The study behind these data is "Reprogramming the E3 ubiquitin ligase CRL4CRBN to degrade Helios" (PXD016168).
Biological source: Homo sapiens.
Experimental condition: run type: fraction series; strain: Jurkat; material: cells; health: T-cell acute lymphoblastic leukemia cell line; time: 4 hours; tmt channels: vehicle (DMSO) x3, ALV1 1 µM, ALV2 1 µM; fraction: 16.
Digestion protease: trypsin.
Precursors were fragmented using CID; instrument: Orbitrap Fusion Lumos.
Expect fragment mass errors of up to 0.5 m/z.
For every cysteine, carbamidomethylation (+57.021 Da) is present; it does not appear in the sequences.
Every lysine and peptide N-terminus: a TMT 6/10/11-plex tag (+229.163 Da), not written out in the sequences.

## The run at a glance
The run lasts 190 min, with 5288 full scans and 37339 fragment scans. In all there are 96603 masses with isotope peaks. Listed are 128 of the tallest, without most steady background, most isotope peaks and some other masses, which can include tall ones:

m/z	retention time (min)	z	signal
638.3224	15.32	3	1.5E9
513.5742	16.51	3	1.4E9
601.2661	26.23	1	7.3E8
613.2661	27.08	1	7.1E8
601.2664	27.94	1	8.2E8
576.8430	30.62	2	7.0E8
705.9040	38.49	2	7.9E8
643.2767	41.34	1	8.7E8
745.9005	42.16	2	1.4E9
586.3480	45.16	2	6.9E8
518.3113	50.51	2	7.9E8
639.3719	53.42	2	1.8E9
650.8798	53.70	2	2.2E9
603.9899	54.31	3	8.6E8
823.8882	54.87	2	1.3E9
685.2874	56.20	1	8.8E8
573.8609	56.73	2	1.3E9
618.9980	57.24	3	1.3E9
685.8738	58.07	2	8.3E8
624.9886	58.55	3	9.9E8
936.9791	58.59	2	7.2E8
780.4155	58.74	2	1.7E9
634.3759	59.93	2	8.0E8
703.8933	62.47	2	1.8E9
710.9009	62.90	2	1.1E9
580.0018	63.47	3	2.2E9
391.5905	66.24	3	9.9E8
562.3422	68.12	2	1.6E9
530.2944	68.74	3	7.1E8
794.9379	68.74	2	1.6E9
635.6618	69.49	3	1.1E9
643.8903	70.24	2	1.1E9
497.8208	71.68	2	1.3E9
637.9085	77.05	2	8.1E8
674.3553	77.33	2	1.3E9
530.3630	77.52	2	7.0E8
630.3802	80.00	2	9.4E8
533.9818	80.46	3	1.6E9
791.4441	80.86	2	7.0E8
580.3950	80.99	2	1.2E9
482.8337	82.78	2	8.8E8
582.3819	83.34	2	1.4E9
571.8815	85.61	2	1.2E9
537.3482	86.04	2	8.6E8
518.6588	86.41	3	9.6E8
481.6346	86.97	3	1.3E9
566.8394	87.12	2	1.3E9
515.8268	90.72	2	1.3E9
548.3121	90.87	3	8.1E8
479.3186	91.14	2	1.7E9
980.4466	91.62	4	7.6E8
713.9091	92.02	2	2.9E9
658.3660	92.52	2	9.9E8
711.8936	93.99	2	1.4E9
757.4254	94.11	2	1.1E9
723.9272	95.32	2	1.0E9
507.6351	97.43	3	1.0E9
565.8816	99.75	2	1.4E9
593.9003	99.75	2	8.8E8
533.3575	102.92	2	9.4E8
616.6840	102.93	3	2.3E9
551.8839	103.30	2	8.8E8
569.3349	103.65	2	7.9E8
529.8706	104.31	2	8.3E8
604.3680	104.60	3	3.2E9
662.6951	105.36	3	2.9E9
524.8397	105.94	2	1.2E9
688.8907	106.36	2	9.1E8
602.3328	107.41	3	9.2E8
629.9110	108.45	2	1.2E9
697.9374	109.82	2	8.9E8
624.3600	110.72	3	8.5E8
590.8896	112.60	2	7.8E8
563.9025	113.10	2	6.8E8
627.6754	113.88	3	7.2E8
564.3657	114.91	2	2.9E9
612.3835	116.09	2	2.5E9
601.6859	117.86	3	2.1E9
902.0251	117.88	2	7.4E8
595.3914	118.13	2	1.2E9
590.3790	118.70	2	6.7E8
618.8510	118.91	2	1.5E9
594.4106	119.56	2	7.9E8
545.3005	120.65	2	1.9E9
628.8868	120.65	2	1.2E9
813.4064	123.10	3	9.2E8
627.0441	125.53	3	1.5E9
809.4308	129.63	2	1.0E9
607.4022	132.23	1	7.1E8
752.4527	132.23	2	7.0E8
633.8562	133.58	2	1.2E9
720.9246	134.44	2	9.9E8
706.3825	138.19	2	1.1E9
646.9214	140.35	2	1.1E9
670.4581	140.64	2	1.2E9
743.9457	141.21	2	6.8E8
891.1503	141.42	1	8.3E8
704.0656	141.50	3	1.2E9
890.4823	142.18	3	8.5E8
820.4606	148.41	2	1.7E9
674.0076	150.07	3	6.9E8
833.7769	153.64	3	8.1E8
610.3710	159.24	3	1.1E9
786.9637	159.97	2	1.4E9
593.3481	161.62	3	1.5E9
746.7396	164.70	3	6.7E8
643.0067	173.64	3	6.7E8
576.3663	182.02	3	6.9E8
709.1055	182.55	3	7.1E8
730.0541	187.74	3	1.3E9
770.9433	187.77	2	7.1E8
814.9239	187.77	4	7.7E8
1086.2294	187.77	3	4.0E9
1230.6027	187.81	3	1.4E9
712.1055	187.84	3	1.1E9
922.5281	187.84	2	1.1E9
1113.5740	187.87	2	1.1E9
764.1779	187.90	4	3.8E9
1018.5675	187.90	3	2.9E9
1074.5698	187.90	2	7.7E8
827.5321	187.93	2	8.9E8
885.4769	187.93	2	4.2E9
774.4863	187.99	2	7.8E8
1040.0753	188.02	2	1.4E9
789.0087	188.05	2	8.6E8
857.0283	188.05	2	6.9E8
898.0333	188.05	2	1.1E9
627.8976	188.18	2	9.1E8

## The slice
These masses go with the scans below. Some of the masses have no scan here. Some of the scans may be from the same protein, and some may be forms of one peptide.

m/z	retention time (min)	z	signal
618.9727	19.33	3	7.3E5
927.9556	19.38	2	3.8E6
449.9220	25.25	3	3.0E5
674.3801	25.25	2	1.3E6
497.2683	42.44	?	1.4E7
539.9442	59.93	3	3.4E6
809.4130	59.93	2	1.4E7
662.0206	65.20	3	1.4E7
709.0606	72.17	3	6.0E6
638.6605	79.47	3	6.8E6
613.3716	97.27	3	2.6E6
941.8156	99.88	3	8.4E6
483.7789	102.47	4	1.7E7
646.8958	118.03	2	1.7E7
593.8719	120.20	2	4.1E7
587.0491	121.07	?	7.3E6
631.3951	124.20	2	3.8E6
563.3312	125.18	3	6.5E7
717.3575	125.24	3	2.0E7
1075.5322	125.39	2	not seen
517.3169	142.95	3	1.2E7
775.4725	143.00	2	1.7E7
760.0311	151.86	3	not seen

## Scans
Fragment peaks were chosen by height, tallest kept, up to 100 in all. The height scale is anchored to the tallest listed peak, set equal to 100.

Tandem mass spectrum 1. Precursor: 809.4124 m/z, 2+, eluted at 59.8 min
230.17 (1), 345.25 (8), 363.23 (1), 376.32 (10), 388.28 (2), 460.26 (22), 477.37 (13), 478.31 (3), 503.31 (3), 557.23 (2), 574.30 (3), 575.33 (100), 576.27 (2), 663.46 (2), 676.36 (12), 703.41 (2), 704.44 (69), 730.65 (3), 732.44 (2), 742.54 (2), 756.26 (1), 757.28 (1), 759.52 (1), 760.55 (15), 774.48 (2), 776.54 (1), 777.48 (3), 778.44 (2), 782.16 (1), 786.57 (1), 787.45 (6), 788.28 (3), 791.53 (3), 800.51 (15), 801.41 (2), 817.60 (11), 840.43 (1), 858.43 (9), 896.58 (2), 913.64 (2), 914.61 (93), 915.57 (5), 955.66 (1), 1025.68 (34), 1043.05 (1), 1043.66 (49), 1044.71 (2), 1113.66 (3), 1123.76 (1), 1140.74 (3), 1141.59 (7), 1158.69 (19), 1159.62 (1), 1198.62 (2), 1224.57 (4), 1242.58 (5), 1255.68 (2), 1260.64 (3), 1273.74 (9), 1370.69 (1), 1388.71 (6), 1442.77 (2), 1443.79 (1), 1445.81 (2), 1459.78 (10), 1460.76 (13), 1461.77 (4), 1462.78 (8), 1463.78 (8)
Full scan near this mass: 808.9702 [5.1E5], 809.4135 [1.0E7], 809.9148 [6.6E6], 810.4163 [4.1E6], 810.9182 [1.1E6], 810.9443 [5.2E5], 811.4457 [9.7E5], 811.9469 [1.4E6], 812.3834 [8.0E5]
Sequence: DDDEPGPWTK
Confidence in the match: 0.99
Source protein: E3 ubiquitin-protein ligase UHRF1 (UHRF1, Q96T88)
Peak labels:
  345.25 b1
  376.32 y1
  460.26 b2
  477.37 y2
  478.31 y2 M+1
  575.33 b3
  576.27 b3 M+1
  663.46 y3
  676.36 a4
  704.44 b4
  760.55 y4
  801.41 b5
  817.60 y5
  840.43 b6-18
  858.43 b6
  896.58 y6-18
  914.61 y6
  915.57 y6 M+1
  1025.68 y7-18
  1043.66 y7
  1044.71 y7 M+1
  1113.66 a8
  1140.74 y8-18
  1141.59 b8
  1158.69 y8
  1159.62 y8 M+1
  1224.57 b9-18
  1242.58 b9
  1273.74 y9

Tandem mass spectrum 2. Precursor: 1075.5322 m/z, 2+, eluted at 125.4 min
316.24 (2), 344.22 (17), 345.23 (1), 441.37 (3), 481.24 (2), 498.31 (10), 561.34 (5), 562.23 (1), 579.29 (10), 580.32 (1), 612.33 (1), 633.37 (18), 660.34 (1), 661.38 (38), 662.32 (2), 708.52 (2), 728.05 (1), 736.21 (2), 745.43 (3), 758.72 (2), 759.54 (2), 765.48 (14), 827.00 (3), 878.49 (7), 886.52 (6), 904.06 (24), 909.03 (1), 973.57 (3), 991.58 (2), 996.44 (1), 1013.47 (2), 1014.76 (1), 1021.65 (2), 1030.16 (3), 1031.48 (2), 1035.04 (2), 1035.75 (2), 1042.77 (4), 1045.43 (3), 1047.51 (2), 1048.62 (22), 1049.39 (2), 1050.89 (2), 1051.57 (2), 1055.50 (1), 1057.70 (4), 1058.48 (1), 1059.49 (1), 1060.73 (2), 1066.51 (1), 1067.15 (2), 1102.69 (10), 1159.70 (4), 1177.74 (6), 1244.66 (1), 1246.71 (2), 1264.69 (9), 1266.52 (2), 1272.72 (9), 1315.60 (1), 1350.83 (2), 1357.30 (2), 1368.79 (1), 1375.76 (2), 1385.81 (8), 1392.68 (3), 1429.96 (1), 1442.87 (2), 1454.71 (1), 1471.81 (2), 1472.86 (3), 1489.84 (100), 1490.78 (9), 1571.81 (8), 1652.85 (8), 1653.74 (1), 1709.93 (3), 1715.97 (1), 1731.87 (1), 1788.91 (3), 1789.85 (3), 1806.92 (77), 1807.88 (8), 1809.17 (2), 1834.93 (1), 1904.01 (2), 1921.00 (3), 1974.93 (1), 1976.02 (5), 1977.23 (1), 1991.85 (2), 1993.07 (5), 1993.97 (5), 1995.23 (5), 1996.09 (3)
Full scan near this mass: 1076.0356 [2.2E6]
Sequence: NPGYPQSEGLLGECMIR
Confidence in the match: 0.99
Source protein: Endophilin-A2 (SH3GL1, Q99961)
Peak labels:
  344.22 b1
  441.37 b2
  498.31 b3
  561.34 y4-18
  579.29 y4
  580.32 y4 M+1
  661.38 b4
  662.32 b4 M+1
  708.52 y5
  745.43 y13^2
  765.48 y6
  827.00 y14^2
  878.49 y7
  886.52 b6
  904.06 y16^2
  991.58 y8
  1031.48 y9-17
  1048.62 y9
  1102.69 b8
  1177.74 y10
  1264.69 y11
  1272.72 b10
  1385.81 b11
  1392.68 y12
  1472.86 y13-17
  1489.84 y13
  1490.78 y13 M+1
  1571.81 b13
  1652.85 y14
  1653.74 y14 M+1
  1709.93 y15
  1731.87 b14
  1788.91 y16-18
  1806.92 y16
  1807.88 y16 M+1
  1976.02 b16

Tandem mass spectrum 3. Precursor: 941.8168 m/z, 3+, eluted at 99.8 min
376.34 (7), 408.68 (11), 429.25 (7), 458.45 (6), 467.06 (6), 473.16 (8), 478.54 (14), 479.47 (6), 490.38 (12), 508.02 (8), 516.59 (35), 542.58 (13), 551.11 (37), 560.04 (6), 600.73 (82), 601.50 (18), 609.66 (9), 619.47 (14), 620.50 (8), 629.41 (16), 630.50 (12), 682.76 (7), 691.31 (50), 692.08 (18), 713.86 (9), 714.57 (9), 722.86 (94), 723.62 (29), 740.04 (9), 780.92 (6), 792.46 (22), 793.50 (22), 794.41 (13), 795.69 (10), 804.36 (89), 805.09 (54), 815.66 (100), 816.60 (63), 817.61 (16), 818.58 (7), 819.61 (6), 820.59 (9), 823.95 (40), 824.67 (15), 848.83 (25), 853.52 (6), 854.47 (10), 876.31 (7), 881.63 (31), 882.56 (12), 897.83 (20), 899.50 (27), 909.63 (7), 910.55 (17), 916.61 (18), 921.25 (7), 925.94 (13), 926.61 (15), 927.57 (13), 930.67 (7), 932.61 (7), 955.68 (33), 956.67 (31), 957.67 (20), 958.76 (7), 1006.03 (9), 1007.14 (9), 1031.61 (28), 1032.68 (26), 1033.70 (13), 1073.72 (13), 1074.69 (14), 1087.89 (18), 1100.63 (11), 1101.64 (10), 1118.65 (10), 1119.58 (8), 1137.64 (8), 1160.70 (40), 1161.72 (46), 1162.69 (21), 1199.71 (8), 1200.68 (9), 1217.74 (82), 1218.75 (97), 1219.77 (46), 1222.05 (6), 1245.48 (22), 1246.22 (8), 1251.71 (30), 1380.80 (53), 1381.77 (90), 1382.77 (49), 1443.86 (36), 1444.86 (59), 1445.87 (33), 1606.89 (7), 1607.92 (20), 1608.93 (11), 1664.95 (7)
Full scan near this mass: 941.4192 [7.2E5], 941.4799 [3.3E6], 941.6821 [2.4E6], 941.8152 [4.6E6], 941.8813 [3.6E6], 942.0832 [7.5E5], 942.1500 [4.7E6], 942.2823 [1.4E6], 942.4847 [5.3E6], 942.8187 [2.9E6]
Sequence: EVSSADNVSVYPSVSEEPVENK
Confidence in the match: 0.99
Source protein: Protein TASOR 2 (TASOR2, Q5VWN6)
Peak labels:
  376.34 y1
  458.45 b2
  490.38 y2
  619.47 y3
  691.31 b11^2
  722.86 y11^2
  804.36 y12^2
  815.66 y5
  816.60 y5 M+1
  853.52 y13^2
  876.31 b15^2
  926.61 y6-18
  932.61 b7
  1031.61 b8
  1073.72 y7
  1100.63 b9-18
  1118.65 b9
  1119.58 b9 M+1
  1160.70 y8
  1199.71 b10-18
  1200.68 b10-17
  1217.74 b10
  1380.80 b11
  1443.86 y11
  1606.89 y12

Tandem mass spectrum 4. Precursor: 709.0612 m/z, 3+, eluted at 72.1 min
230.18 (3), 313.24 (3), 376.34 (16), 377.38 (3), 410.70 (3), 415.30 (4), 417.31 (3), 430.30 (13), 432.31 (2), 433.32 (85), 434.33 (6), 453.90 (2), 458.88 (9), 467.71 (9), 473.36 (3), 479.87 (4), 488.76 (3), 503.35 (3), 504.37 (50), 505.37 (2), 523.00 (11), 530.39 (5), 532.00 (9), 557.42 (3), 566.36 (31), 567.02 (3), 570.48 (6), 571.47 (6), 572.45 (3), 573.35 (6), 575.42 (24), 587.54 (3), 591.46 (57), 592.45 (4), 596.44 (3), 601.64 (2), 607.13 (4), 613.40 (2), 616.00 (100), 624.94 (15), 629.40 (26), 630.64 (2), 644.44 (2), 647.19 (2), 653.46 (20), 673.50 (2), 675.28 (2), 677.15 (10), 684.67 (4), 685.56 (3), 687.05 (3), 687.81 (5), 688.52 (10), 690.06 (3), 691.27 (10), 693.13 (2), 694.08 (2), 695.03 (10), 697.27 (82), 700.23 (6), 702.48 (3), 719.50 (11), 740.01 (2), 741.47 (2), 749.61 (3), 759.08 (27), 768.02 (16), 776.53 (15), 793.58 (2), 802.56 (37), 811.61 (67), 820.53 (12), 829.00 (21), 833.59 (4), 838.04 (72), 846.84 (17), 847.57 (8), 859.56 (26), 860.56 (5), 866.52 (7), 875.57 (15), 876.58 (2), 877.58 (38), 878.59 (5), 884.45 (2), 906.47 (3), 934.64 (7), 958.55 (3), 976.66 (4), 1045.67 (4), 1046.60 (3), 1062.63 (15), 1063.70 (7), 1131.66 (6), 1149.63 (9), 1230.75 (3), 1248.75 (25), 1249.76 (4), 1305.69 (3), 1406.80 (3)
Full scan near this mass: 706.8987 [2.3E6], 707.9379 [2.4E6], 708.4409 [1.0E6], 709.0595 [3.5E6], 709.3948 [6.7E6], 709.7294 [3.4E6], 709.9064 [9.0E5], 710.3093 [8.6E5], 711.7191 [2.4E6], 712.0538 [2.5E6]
Sequence: TGAAVFGTQSVGTQSAGK
Confidence in the match: 0.99
Source protein: E3 SUMO-protein ligase RanBP2 (RANBP2, P49792)
Peak labels:
  376.34 y1
  377.38 y1 M+1
  415.30 y2-18
  433.32 y2
  434.33 y2 M+1
  504.37 y3
  505.37 y3 M+1
  523.00 b9-18^2
  530.39 b4
  532.00 b9^2
  566.36 b10-18^2
  575.42 b10^2
  591.46 y4
  592.45 y4 M+1
  596.44 y10^2
  616.00 b11-18^2
  624.94 b11^2
  629.40 b5
  653.46 b12^2
  695.03 b13-18^2
  702.48 y5-17
  719.50 y5
  759.08 b14-18^2
  768.02 b14^2
  776.53 b6
  802.56 b15-18^2 or y6-18
  811.61 b15^2
  820.53 y6
  833.59 b7
  838.04 b16-18^2
  846.84 b16^2
  859.56 y7-18
  875.57 b17^2
  877.58 y7
  878.59 y7 M+1
  934.64 b8
  976.66 y8
  1062.63 b9
  1131.66 b10-18
  1149.63 b10
  1230.75 b11-18
  1248.75 b11
  1249.76 b11 M+1
  1305.69 b12
  1406.80 b13

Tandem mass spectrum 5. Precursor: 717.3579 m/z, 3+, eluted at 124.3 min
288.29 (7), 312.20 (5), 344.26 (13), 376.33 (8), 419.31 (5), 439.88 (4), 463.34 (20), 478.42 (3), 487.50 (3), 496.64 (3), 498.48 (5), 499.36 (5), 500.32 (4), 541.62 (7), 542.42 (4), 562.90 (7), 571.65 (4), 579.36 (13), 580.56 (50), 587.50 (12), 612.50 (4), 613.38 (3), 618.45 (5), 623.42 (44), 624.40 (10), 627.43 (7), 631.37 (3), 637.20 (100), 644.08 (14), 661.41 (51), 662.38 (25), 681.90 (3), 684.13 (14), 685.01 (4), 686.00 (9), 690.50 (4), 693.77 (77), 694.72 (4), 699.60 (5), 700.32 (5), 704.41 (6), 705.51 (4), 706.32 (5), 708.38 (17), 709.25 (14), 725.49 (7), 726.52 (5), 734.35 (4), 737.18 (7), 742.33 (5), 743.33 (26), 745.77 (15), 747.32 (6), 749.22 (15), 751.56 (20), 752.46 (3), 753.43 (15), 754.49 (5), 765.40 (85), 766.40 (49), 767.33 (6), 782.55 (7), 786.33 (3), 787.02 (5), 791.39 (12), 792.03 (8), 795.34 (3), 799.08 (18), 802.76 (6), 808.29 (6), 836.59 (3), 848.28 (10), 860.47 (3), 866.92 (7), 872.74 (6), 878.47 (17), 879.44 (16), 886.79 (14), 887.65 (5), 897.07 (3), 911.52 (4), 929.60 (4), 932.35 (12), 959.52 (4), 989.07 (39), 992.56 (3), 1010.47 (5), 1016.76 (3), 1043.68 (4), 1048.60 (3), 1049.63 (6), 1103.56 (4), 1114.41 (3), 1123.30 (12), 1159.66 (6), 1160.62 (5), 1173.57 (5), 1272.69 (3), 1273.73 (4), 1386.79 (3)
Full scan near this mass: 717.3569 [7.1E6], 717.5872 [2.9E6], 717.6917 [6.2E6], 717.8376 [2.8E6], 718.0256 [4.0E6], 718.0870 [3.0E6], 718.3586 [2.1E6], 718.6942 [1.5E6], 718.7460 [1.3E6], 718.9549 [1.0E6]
The same neutral mass as scan 2, in a different charge state. The peaks in common include scan 2's b4, b10, y4, y5, y6, y7, y9 and y13^2.
Sequence: NPGYPQSEGLLGECMIR
Confidence in the match: 0.99
Source protein: Endophilin-A2 (SH3GL1, Q99961)
Peak labels:
  288.29 y2
  344.26 b1
  419.31 y3
  498.48 b3
  579.36 y4
  580.56 b9^2
  637.20 b10^2
  661.41 b4
  662.38 b4 M+1
  693.77 b11^2
  708.38 y5
  745.77 y13^2
  765.40 y6
  766.40 y6 M+1
  860.47 y7-18
  878.47 y7
  932.35 b15^2
  1048.60 y9
  1272.69 b10

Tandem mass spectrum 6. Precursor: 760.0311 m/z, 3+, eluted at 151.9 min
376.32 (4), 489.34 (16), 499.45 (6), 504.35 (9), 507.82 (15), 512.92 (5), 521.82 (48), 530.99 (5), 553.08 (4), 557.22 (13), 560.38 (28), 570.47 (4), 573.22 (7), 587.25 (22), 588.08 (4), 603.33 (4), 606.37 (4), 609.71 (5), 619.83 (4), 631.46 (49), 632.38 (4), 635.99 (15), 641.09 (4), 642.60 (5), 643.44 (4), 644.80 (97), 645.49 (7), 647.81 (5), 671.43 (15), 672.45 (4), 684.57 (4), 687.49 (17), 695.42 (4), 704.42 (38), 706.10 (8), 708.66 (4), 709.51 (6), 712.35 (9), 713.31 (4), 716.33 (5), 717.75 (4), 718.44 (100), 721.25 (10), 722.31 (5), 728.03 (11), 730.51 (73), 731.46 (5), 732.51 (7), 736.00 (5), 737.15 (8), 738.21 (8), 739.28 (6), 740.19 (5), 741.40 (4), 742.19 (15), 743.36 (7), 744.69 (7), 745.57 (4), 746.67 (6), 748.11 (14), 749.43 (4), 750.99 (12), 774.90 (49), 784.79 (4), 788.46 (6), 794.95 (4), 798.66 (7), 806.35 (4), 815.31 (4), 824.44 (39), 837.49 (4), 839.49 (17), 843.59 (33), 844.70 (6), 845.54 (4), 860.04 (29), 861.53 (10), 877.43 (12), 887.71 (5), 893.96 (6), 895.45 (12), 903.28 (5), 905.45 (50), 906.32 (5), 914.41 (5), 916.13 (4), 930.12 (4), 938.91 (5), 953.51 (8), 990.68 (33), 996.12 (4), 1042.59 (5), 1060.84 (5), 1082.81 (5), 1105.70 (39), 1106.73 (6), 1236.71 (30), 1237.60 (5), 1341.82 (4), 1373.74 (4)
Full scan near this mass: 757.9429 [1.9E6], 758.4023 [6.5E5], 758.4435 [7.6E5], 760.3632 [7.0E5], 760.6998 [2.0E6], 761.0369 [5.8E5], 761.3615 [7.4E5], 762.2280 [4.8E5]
Sequence: D(-h2o)DDSNFHMDFIVAASNLR
Confidence in the match: 0.30
Lower-ranked matches: DD(-h2o)DSNFHMDFIVAASNLR (0.30); DDD(-h2o)SNFHMDFIVAASNLR (0.25)
Too few site-determining ions to place the modification firmly.
Source protein: Ubiquitin-like modifier-activating enzyme 1 (UBA1, P22314)
Peak labels (top candidate):
  489.34 y4
  507.82 y13^3
  521.82 b7^2
  557.22 b3
  560.38 y5
  587.25 b8^2
  631.46 y6
  632.38 y6 M+1
  635.99 b9-18^2
  644.80 b9^2
  687.49 y12^2
  718.44 b10^2
  730.51 y7
  731.46 y7 M+1
  774.90 b11^2
  824.44 b12^2
  843.59 y8
  844.70 y8 M+1
  860.04 b13^2
  861.53 y15^2
  877.43 a6
  895.45 b14^2
  905.45 b6
  906.32 b6 M+1
  990.68 y9
  996.12 b16^2
  1042.59 b7
  1105.70 y10
  1106.73 y10 M+1
  1236.71 y11
  1237.60 y11 M+1
  1373.74 y12

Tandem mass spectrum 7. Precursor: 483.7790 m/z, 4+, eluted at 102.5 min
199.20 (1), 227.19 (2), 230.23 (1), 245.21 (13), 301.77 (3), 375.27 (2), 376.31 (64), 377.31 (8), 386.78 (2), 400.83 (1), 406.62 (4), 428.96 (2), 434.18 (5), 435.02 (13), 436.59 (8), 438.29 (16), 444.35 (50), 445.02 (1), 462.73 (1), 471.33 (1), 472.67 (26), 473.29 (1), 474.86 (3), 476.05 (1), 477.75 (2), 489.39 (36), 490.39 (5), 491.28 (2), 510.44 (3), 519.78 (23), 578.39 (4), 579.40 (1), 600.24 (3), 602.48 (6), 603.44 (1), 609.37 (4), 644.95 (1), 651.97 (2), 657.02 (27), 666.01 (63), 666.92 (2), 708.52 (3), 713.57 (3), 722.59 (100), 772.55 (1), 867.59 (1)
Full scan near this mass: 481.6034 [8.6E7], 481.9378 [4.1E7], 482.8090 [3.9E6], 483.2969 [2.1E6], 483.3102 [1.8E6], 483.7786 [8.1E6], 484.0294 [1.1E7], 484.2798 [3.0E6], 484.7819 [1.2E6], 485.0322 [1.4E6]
Sequence: GHFYMHAGSLLLK
Confidence in the match: 0.95
Source protein: E3 SUMO-protein ligase RanBP2 (RANBP2, P49792) (or a close relative)
Peak labels:
  245.21 y2^2
  301.77 y3^2
  376.31 y1
  377.31 y1 M+1
  444.35 b10^3
  489.39 y2
  490.39 y2 M+1
  519.78 b12^3
  602.48 y3
  603.44 y3 M+1
  609.37 b9^2
  657.02 b10-18^2
  666.01 b10^2
  713.57 b11-18^2
  722.59 b11^2

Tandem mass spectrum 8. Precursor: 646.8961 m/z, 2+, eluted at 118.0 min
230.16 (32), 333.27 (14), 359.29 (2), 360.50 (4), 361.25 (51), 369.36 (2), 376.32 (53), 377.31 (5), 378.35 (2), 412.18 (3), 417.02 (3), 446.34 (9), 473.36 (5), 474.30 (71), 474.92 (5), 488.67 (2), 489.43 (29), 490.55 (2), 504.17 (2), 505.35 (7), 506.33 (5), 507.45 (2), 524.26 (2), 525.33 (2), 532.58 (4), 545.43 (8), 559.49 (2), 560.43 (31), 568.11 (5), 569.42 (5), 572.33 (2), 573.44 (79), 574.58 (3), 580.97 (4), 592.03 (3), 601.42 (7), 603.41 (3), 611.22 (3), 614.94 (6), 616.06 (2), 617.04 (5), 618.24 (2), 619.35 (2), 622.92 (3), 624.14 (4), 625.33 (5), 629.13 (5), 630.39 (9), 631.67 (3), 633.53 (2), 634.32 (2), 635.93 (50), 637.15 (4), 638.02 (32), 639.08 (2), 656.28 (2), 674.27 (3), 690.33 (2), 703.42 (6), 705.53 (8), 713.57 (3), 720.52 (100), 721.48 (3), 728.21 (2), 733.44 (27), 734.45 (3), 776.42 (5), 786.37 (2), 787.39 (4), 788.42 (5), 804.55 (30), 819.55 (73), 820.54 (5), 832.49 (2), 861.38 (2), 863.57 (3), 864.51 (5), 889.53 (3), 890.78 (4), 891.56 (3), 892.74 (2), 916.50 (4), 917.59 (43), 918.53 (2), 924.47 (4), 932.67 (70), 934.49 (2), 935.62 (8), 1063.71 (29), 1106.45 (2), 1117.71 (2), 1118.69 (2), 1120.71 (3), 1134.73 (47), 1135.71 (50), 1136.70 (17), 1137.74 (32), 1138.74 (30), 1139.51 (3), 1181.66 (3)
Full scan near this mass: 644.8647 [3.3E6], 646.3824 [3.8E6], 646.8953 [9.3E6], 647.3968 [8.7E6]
Sequence: MLVCALK
Confidence in the match: 0.99
Source protein: HSPB1-associated protein 1 (HSPBAP1, Q96EW2)
Peak labels:
  333.27 a1
  361.25 b1
  376.32 y1
  377.31 y1 M+1
  446.34 a2
  474.30 b2
  489.43 y2
  490.55 y2 M+1
  545.43 a3
  560.43 y3
  573.44 b3
  574.58 b3 M+1
  638.02 precursor-18^2
  703.42 y4-17
  720.52 y4
  721.48 y4 M+1
  733.44 b4
  734.45 b4 M+1
  804.55 b5
  819.55 y5
  820.54 y5 M+1
  917.59 b6
  918.53 b6 M+1
  932.67 y6

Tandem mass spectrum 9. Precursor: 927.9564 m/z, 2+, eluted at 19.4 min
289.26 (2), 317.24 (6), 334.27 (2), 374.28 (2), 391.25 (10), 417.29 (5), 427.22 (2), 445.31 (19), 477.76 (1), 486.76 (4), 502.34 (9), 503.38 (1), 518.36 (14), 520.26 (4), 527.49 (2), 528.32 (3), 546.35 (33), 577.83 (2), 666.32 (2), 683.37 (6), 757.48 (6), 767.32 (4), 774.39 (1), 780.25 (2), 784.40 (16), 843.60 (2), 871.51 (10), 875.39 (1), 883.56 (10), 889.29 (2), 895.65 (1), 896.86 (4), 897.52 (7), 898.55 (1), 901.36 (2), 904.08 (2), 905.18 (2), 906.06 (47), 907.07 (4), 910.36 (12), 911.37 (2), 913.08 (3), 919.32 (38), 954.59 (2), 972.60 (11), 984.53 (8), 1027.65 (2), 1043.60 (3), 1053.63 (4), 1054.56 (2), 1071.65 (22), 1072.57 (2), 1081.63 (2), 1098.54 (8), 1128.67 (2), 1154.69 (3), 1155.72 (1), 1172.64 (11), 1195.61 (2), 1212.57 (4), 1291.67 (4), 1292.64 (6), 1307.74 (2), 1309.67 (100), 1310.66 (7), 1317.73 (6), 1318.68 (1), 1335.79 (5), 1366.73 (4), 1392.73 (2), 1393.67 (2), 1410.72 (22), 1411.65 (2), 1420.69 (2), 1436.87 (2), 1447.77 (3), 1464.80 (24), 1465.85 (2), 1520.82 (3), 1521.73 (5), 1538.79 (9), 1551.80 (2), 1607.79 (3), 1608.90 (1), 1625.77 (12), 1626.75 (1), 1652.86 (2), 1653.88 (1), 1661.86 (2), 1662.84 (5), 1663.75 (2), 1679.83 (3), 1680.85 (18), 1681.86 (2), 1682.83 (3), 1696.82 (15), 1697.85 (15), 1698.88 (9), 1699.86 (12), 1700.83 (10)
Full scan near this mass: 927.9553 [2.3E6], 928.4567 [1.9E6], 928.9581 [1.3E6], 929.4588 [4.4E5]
Sequence: SQTPNNTVTYESER
Confidence in the match: 0.99
Source protein: E3 ubiquitin-protein ligase RLIM (RLIM, Q9NVW2)
Peak labels:
  317.24 b1
  391.25 y3
  417.29 a2
  427.22 b2-18
  445.31 b2
  502.34 y4-18
  503.38 y4-18 M+1
  518.36 a3
  520.26 y4
  528.32 b3-18
  546.35 b3
  683.37 y5
  757.48 b5
  767.32 y6-17
  784.40 y6
  871.51 b6
  883.56 y7
  919.32 precursor-18^2
  954.59 b7-18
  972.60 b7
  984.53 y8
  1043.60 a8
  1053.63 b8-18
  1071.65 b8
  1072.57 b8 M+1
  1098.54 y9
  1154.69 b9-18
  1172.64 b9
  1212.57 y10
  1291.67 y11-18
  1292.64 y11-17
  1309.67 y11
  1310.66 y11 M+1
  1317.73 b10-18
  1335.79 b10
  1392.73 y12-18
  1410.72 y12
  1411.65 y12 M+1
  1447.77 b11-17
  1464.80 b11
  1465.85 b11 M+1
  1520.82 y13-18
  1521.73 y13-17
  1538.79 y13
  1551.80 b12
  1662.84 b13-18
  1680.85 b13
  1681.86 b13 M+1

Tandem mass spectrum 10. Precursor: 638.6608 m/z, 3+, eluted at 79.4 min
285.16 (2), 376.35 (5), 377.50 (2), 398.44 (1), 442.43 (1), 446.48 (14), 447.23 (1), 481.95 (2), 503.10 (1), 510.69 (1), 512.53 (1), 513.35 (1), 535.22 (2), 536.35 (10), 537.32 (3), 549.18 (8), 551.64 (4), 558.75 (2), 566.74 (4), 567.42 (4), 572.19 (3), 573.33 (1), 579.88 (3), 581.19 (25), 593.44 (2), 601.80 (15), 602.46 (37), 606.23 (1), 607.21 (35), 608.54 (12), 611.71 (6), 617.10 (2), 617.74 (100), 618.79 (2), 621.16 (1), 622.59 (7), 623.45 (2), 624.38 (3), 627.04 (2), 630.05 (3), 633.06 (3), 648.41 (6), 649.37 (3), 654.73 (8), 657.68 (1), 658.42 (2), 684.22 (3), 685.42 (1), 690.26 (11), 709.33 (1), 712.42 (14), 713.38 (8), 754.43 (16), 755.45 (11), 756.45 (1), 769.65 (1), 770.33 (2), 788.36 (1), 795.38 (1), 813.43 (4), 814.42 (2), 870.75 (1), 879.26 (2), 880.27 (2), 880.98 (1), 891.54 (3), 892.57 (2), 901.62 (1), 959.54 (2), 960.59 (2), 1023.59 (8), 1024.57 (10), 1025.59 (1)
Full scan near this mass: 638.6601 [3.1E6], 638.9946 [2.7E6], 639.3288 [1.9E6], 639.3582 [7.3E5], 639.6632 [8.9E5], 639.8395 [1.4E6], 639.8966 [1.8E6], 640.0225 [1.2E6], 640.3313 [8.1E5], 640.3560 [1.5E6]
Sequence: M(ox)GYDTPLHFACK
Confidence in the match: 0.99
Source protein: Ankyrin repeat and LEM domain-containing protein 2 (ANKLE2, Q86XL3)
Peak labels:
  376.35 y1
  446.48 y5^2
  536.35 y2
  537.32 y2 M+1
  581.19 b8^2
  601.80 y8^2
  607.21 y3
  690.26 b10^2
  712.42 b4
  713.38 b4 M+1
  754.43 y4
  813.43 b5
  891.54 y5
  892.57 y5 M+1
  1023.59 b7

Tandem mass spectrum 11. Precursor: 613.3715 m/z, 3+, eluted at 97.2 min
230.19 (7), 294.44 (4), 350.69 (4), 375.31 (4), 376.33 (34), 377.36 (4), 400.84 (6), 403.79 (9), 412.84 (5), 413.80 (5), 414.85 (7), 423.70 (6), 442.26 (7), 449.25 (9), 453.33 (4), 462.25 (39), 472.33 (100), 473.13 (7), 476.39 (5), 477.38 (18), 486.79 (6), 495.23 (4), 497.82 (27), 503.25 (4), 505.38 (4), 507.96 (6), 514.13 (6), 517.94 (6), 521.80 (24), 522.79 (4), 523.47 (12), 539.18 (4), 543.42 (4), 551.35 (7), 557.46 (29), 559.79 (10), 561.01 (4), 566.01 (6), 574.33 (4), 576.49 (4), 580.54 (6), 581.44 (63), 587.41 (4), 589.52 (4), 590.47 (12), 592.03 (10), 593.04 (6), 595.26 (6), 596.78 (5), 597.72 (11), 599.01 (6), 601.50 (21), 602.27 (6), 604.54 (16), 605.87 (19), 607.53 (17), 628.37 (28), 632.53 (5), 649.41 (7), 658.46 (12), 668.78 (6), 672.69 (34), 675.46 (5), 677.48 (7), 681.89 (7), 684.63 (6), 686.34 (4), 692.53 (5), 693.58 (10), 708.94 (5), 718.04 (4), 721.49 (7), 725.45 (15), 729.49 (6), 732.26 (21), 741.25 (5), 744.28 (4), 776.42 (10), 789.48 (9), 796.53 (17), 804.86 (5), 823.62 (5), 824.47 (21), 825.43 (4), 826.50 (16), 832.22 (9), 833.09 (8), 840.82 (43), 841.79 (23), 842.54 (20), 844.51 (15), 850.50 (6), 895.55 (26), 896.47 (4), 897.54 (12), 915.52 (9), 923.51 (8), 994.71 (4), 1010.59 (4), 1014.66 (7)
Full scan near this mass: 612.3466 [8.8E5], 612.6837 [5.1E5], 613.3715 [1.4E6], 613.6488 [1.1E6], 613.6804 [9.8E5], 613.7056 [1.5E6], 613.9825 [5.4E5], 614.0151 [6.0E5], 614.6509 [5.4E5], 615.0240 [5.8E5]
Sequence: KLQDVADSFK
Confidence in the match: 0.99
Source protein: E3 SUMO-protein ligase RanBP2 (RANBP2, P49792) (or a close relative)
Peak labels:
  376.33 y1
  377.36 y1 M+1
  472.33 b4^2
  521.80 b5^2
  523.47 y2
  557.46 b6^2
  587.41 b1
  605.87 b7-18^2
  607.53 precursor-18^3
  658.46 b8^2
  672.69 a2
  725.45 y4
  732.26 b9^2
  796.53 y5
  895.55 y6
  896.47 y6 M+1
  1010.59 y7

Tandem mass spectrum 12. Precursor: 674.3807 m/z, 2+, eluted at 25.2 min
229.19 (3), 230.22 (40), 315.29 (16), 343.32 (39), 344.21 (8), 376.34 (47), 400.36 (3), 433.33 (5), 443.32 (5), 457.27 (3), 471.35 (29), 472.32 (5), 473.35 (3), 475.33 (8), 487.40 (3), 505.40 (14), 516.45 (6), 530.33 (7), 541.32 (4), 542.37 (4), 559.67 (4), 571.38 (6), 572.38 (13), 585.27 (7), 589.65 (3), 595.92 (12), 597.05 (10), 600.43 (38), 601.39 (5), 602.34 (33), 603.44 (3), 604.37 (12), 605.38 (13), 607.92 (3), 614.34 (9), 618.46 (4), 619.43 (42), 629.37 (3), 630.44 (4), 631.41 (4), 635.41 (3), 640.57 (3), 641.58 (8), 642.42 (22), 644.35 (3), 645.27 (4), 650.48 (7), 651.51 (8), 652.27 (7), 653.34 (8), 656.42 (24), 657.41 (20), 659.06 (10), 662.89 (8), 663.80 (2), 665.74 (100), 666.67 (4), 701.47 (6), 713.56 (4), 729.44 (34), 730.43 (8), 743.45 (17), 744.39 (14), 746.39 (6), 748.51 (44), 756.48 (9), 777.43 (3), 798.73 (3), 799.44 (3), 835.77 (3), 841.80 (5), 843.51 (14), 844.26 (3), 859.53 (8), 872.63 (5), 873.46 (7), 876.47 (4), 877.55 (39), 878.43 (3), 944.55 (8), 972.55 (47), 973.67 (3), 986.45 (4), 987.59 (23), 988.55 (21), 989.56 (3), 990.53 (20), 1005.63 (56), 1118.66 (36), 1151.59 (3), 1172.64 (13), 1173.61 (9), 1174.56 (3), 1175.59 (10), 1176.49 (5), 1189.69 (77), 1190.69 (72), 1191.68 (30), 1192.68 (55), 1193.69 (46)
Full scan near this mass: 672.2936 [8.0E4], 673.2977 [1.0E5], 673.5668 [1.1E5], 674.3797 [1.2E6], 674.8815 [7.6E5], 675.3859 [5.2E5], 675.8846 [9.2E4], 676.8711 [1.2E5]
Sequence: LQEENEK
Confidence in the match: 0.99
Source protein: Leucine zipper transcription factor-like protein 1 (LZTFL1, Q9NQ48) (or a close relative)
Peak labels:
  315.29 a1
  343.32 b1
  376.34 y1
  443.32 a2
  471.35 b2
  472.32 b2 M+1
  487.40 y2-18
  505.40 y2
  572.38 a3
  600.43 b3
  619.43 y3
  665.74 precursor-18^2
  701.47 a4
  729.44 b4
  748.51 y4
  843.51 b5
  859.53 y5-18
  877.55 y5
  878.43 y5 M+1
  944.55 a6
  972.55 b6
  973.67 b6 M+1
  987.59 y6-18
  1005.63 y6

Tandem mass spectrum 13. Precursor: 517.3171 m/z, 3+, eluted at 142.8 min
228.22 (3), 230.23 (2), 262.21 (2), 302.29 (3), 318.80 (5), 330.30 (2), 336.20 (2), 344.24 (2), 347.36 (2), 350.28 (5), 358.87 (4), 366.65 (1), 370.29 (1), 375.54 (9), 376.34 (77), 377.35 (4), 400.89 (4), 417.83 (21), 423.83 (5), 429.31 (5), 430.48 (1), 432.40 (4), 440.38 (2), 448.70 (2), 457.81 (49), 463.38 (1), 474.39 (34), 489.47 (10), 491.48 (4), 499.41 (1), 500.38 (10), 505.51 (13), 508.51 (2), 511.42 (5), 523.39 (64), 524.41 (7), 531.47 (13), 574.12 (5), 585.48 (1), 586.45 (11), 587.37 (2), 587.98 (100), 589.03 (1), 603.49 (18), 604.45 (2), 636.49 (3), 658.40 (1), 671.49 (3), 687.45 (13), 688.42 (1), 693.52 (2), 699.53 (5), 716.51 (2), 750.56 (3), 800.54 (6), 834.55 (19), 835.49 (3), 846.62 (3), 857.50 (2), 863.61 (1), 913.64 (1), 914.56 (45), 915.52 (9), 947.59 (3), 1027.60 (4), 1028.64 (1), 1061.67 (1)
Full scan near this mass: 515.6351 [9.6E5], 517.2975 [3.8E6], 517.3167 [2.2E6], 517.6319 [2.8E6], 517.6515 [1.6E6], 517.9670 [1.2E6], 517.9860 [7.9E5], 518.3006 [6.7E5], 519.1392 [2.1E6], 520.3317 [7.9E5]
Sequence: SQEIFLNLK
Confidence in the match: 0.99
Source protein: Kinetochore protein Nuf2 (NUF2, Q9BZD4)
Peak labels:
  302.29 y3^2
  344.24 b4^2
  358.87 y4^2
  376.34 y1
  377.35 y1 M+1
  417.83 b5^2
  432.40 y5^2
  474.39 b6^2
  489.47 y2
  531.47 b7^2
  586.45 y3-17
  587.37 y3-17 M+1
  587.98 b8^2
  603.49 y3
  604.45 y3 M+1
  687.45 b4
  688.42 b4 M+1
  699.53 y4-17
  716.51 y4
  834.55 b5
  835.49 b5 M+1
  846.62 y5-17
  863.61 y5
  947.59 b6
  1061.67 b7

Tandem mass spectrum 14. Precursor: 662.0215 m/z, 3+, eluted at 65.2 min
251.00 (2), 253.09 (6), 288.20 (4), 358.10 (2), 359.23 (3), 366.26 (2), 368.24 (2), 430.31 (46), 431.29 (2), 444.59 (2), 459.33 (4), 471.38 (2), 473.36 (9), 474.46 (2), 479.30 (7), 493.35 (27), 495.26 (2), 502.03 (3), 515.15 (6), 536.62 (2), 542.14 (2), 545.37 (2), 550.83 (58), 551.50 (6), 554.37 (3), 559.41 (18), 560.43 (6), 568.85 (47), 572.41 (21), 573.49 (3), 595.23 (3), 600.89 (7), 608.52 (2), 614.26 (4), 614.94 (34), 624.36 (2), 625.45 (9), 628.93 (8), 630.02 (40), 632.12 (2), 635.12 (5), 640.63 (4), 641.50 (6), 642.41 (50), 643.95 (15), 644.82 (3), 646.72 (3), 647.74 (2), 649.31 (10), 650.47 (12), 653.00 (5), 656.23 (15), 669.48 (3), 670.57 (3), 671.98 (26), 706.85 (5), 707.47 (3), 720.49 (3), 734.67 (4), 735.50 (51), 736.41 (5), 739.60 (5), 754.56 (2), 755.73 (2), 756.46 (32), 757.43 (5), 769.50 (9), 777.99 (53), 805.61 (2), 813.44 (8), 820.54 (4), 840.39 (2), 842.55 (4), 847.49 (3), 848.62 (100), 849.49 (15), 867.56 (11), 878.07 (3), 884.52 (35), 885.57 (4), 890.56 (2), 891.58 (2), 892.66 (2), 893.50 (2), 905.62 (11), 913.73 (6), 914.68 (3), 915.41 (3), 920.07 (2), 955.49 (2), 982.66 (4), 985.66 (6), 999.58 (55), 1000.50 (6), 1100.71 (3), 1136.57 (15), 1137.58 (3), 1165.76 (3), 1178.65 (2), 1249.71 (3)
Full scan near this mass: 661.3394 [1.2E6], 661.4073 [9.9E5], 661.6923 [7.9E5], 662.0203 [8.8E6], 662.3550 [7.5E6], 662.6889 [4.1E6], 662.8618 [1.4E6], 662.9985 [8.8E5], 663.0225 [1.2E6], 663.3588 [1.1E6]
Sequence: AASIYLHDQNPDAALR
Confidence in the match: 0.99
Source protein: Coatomer subunit epsilon (COPE, O14579)
Peak labels:
  288.20 y2
  359.23 y3
  430.31 y4
  459.33 b3
  493.35 b7^2
  545.37 y5
  550.83 b8^2
  554.37 b4-18
  568.85 y10^2
  572.41 b4
  573.49 b4 M+1
  614.94 b9^2
  624.36 y6-18
  625.45 y11^2
  642.41 y6
  656.23 precursor-18^3
  671.98 b10^2
  706.85 y12^2
  720.49 b11^2
  735.50 b5
  736.41 b5 M+1
  756.46 y7
  757.43 y7 M+1
  777.99 b12^2
  813.44 b13^2
  842.55 y15^2
  848.62 b6
  849.49 b6 M+1
  867.56 y8-17
  884.52 y8
  885.57 y8 M+1
  905.62 b15^2
  985.66 b7
  999.58 y9
  1000.50 y9 M+1
  1100.71 b8
  1136.57 y10
  1137.58 y10 M+1
  1249.71 y11

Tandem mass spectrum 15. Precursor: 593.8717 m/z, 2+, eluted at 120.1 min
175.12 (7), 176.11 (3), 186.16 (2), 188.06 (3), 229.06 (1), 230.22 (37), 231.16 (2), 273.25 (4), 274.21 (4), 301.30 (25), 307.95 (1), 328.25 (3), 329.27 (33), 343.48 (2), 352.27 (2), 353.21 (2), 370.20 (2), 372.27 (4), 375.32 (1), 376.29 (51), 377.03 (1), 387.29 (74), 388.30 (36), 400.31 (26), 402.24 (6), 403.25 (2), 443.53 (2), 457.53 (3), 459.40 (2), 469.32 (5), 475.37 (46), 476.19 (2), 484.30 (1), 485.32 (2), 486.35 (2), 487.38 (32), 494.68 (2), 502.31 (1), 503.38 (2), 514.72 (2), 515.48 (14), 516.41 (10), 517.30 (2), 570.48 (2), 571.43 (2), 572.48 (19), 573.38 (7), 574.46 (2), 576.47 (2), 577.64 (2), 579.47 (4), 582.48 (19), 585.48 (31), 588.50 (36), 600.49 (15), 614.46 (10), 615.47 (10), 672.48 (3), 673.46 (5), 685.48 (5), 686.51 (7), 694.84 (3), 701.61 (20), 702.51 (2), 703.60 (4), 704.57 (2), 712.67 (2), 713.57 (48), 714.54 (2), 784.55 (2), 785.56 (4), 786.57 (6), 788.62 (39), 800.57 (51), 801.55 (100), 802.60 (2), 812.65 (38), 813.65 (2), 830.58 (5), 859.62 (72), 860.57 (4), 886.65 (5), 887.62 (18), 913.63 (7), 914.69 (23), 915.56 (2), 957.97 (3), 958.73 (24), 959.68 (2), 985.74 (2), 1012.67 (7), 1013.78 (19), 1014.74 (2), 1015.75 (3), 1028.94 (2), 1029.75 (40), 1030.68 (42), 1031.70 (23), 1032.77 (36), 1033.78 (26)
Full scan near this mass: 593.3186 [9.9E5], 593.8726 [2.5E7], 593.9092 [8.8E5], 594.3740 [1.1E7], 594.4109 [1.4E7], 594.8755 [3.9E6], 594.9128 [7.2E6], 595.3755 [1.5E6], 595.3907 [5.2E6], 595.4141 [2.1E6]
Sequence: ATLVADLVR
Confidence in the match: 0.99
Source protein: Codanin-1 (CDAN1, Q8IWY9)
Peak labels:
  175.12 y1
  273.25 a1
  301.30 b1
  387.29 y3
  402.24 b2
  403.25 b2 M+1
  485.32 y4-17
  487.38 a3
  515.48 b3
  614.46 b4
  672.48 y6
  685.48 b5
  785.56 y7
  800.57 b6
  886.65 y8
  913.63 b7
  1012.67 b8

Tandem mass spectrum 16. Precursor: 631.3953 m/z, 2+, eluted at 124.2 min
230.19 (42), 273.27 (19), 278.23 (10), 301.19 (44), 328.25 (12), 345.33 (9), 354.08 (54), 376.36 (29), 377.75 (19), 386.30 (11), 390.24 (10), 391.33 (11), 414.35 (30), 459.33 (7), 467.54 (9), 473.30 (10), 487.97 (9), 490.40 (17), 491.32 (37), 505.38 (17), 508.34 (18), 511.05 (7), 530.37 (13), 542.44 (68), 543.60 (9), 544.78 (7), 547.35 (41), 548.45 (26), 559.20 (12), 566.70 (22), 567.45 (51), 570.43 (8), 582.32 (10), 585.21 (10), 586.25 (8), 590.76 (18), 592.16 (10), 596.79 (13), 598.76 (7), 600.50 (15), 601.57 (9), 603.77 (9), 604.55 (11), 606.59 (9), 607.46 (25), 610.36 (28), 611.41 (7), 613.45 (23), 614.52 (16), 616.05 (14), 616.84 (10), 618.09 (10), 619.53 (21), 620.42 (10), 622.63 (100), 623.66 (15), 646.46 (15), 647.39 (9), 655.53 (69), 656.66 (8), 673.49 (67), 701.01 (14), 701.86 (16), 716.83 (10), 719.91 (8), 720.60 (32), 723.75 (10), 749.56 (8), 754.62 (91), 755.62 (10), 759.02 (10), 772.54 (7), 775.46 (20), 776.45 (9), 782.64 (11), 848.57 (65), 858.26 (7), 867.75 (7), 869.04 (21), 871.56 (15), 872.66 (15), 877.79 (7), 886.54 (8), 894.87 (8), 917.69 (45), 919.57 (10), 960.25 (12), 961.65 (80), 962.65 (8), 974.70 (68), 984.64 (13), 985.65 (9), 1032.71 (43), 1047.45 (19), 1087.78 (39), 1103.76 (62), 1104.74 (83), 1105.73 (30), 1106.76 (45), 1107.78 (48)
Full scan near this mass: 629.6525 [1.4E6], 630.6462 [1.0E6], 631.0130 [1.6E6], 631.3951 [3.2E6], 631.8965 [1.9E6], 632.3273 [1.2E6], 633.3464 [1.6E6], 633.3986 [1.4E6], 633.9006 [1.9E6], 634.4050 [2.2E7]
Sequence: ALQIVYGIR
Confidence in the match: 0.99
Source protein: Kinetochore protein Nuf2 (NUF2, Q9BZD4)
Peak labels:
  273.27 a1
  301.19 b1
  328.25 y3-17
  345.33 y3
  386.30 a2
  414.35 b2
  508.34 y4
  542.44 b3
  543.60 b3 M+1
  607.46 y5
  622.63 precursor-18^2
  655.53 b4
  656.66 b4 M+1
  720.60 y6
  754.62 b5
  755.62 b5 M+1
  848.57 y7
  917.69 b6
  961.65 y8
  962.65 y8 M+1
  974.70 b7
  1087.78 b8

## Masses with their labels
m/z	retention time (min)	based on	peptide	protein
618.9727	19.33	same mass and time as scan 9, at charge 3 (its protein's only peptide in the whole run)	SQTPNNTVTYESER	RLIM (rests on one peptide)
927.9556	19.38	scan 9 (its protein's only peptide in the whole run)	SQTPNNTVTYESER	RLIM (rests on one peptide)
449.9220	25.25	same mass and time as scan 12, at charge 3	LQEENEK	LZTFL1 (or a close relative)
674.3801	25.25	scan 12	LQEENEK	LZTFL1 (or a close relative)
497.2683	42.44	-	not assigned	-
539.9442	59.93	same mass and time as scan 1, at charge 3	DDDEPGPWTK	UHRF1
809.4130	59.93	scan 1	DDDEPGPWTK	UHRF1
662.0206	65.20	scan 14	AASIYLHDQNPDAALR	COPE
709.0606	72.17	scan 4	TGAAVFGTQSVGTQSAGK	RANBP2
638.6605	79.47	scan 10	M(ox)GYDTPLHFACK	ANKLE2
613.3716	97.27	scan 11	KLQDVADSFK	RANBP2 (or a close relative)
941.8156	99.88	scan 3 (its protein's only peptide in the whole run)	EVSSADNVSVYPSVSEEPVENK	TASOR2 (rests on one peptide)
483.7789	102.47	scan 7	GHFYMHAGSLLLK	RANBP2 (or a close relative)
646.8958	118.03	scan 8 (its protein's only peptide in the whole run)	MLVCALK	HSPBAP1 (rests on one peptide)
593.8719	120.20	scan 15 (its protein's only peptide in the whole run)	ATLVADLVR	CDAN1 (rests on one peptide)
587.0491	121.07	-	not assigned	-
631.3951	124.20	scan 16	ALQIVYGIR	NUF2
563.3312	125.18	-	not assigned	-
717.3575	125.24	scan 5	NPGYPQSEGLLGECMIR	SH3GL1
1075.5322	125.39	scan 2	NPGYPQSEGLLGECMIR	SH3GL1
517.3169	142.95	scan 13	SQEIFLNLK	NUF2
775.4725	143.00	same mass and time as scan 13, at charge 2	SQEIFLNLK	NUF2
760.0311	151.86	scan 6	D(-h2o)DDSNFHMDFIVAASNLR (site uncertain)	UBA1

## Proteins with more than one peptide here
- Scans 4, 7 and 11: 3 peptides of E3 SUMO-protein ligase RanBP2 (RANBP2, P49792). These scans cover residues 287-299, 2424-2433 and 2875-2892 of its 3224 residues. 2 of the peptides could also come from a close relative.
- Scans 13 and 16: 2 peptides of Kinetochore protein Nuf2 (NUF2, Q9BZD4). These scans cover residues 52-60 and 419-427 of its 464 residues.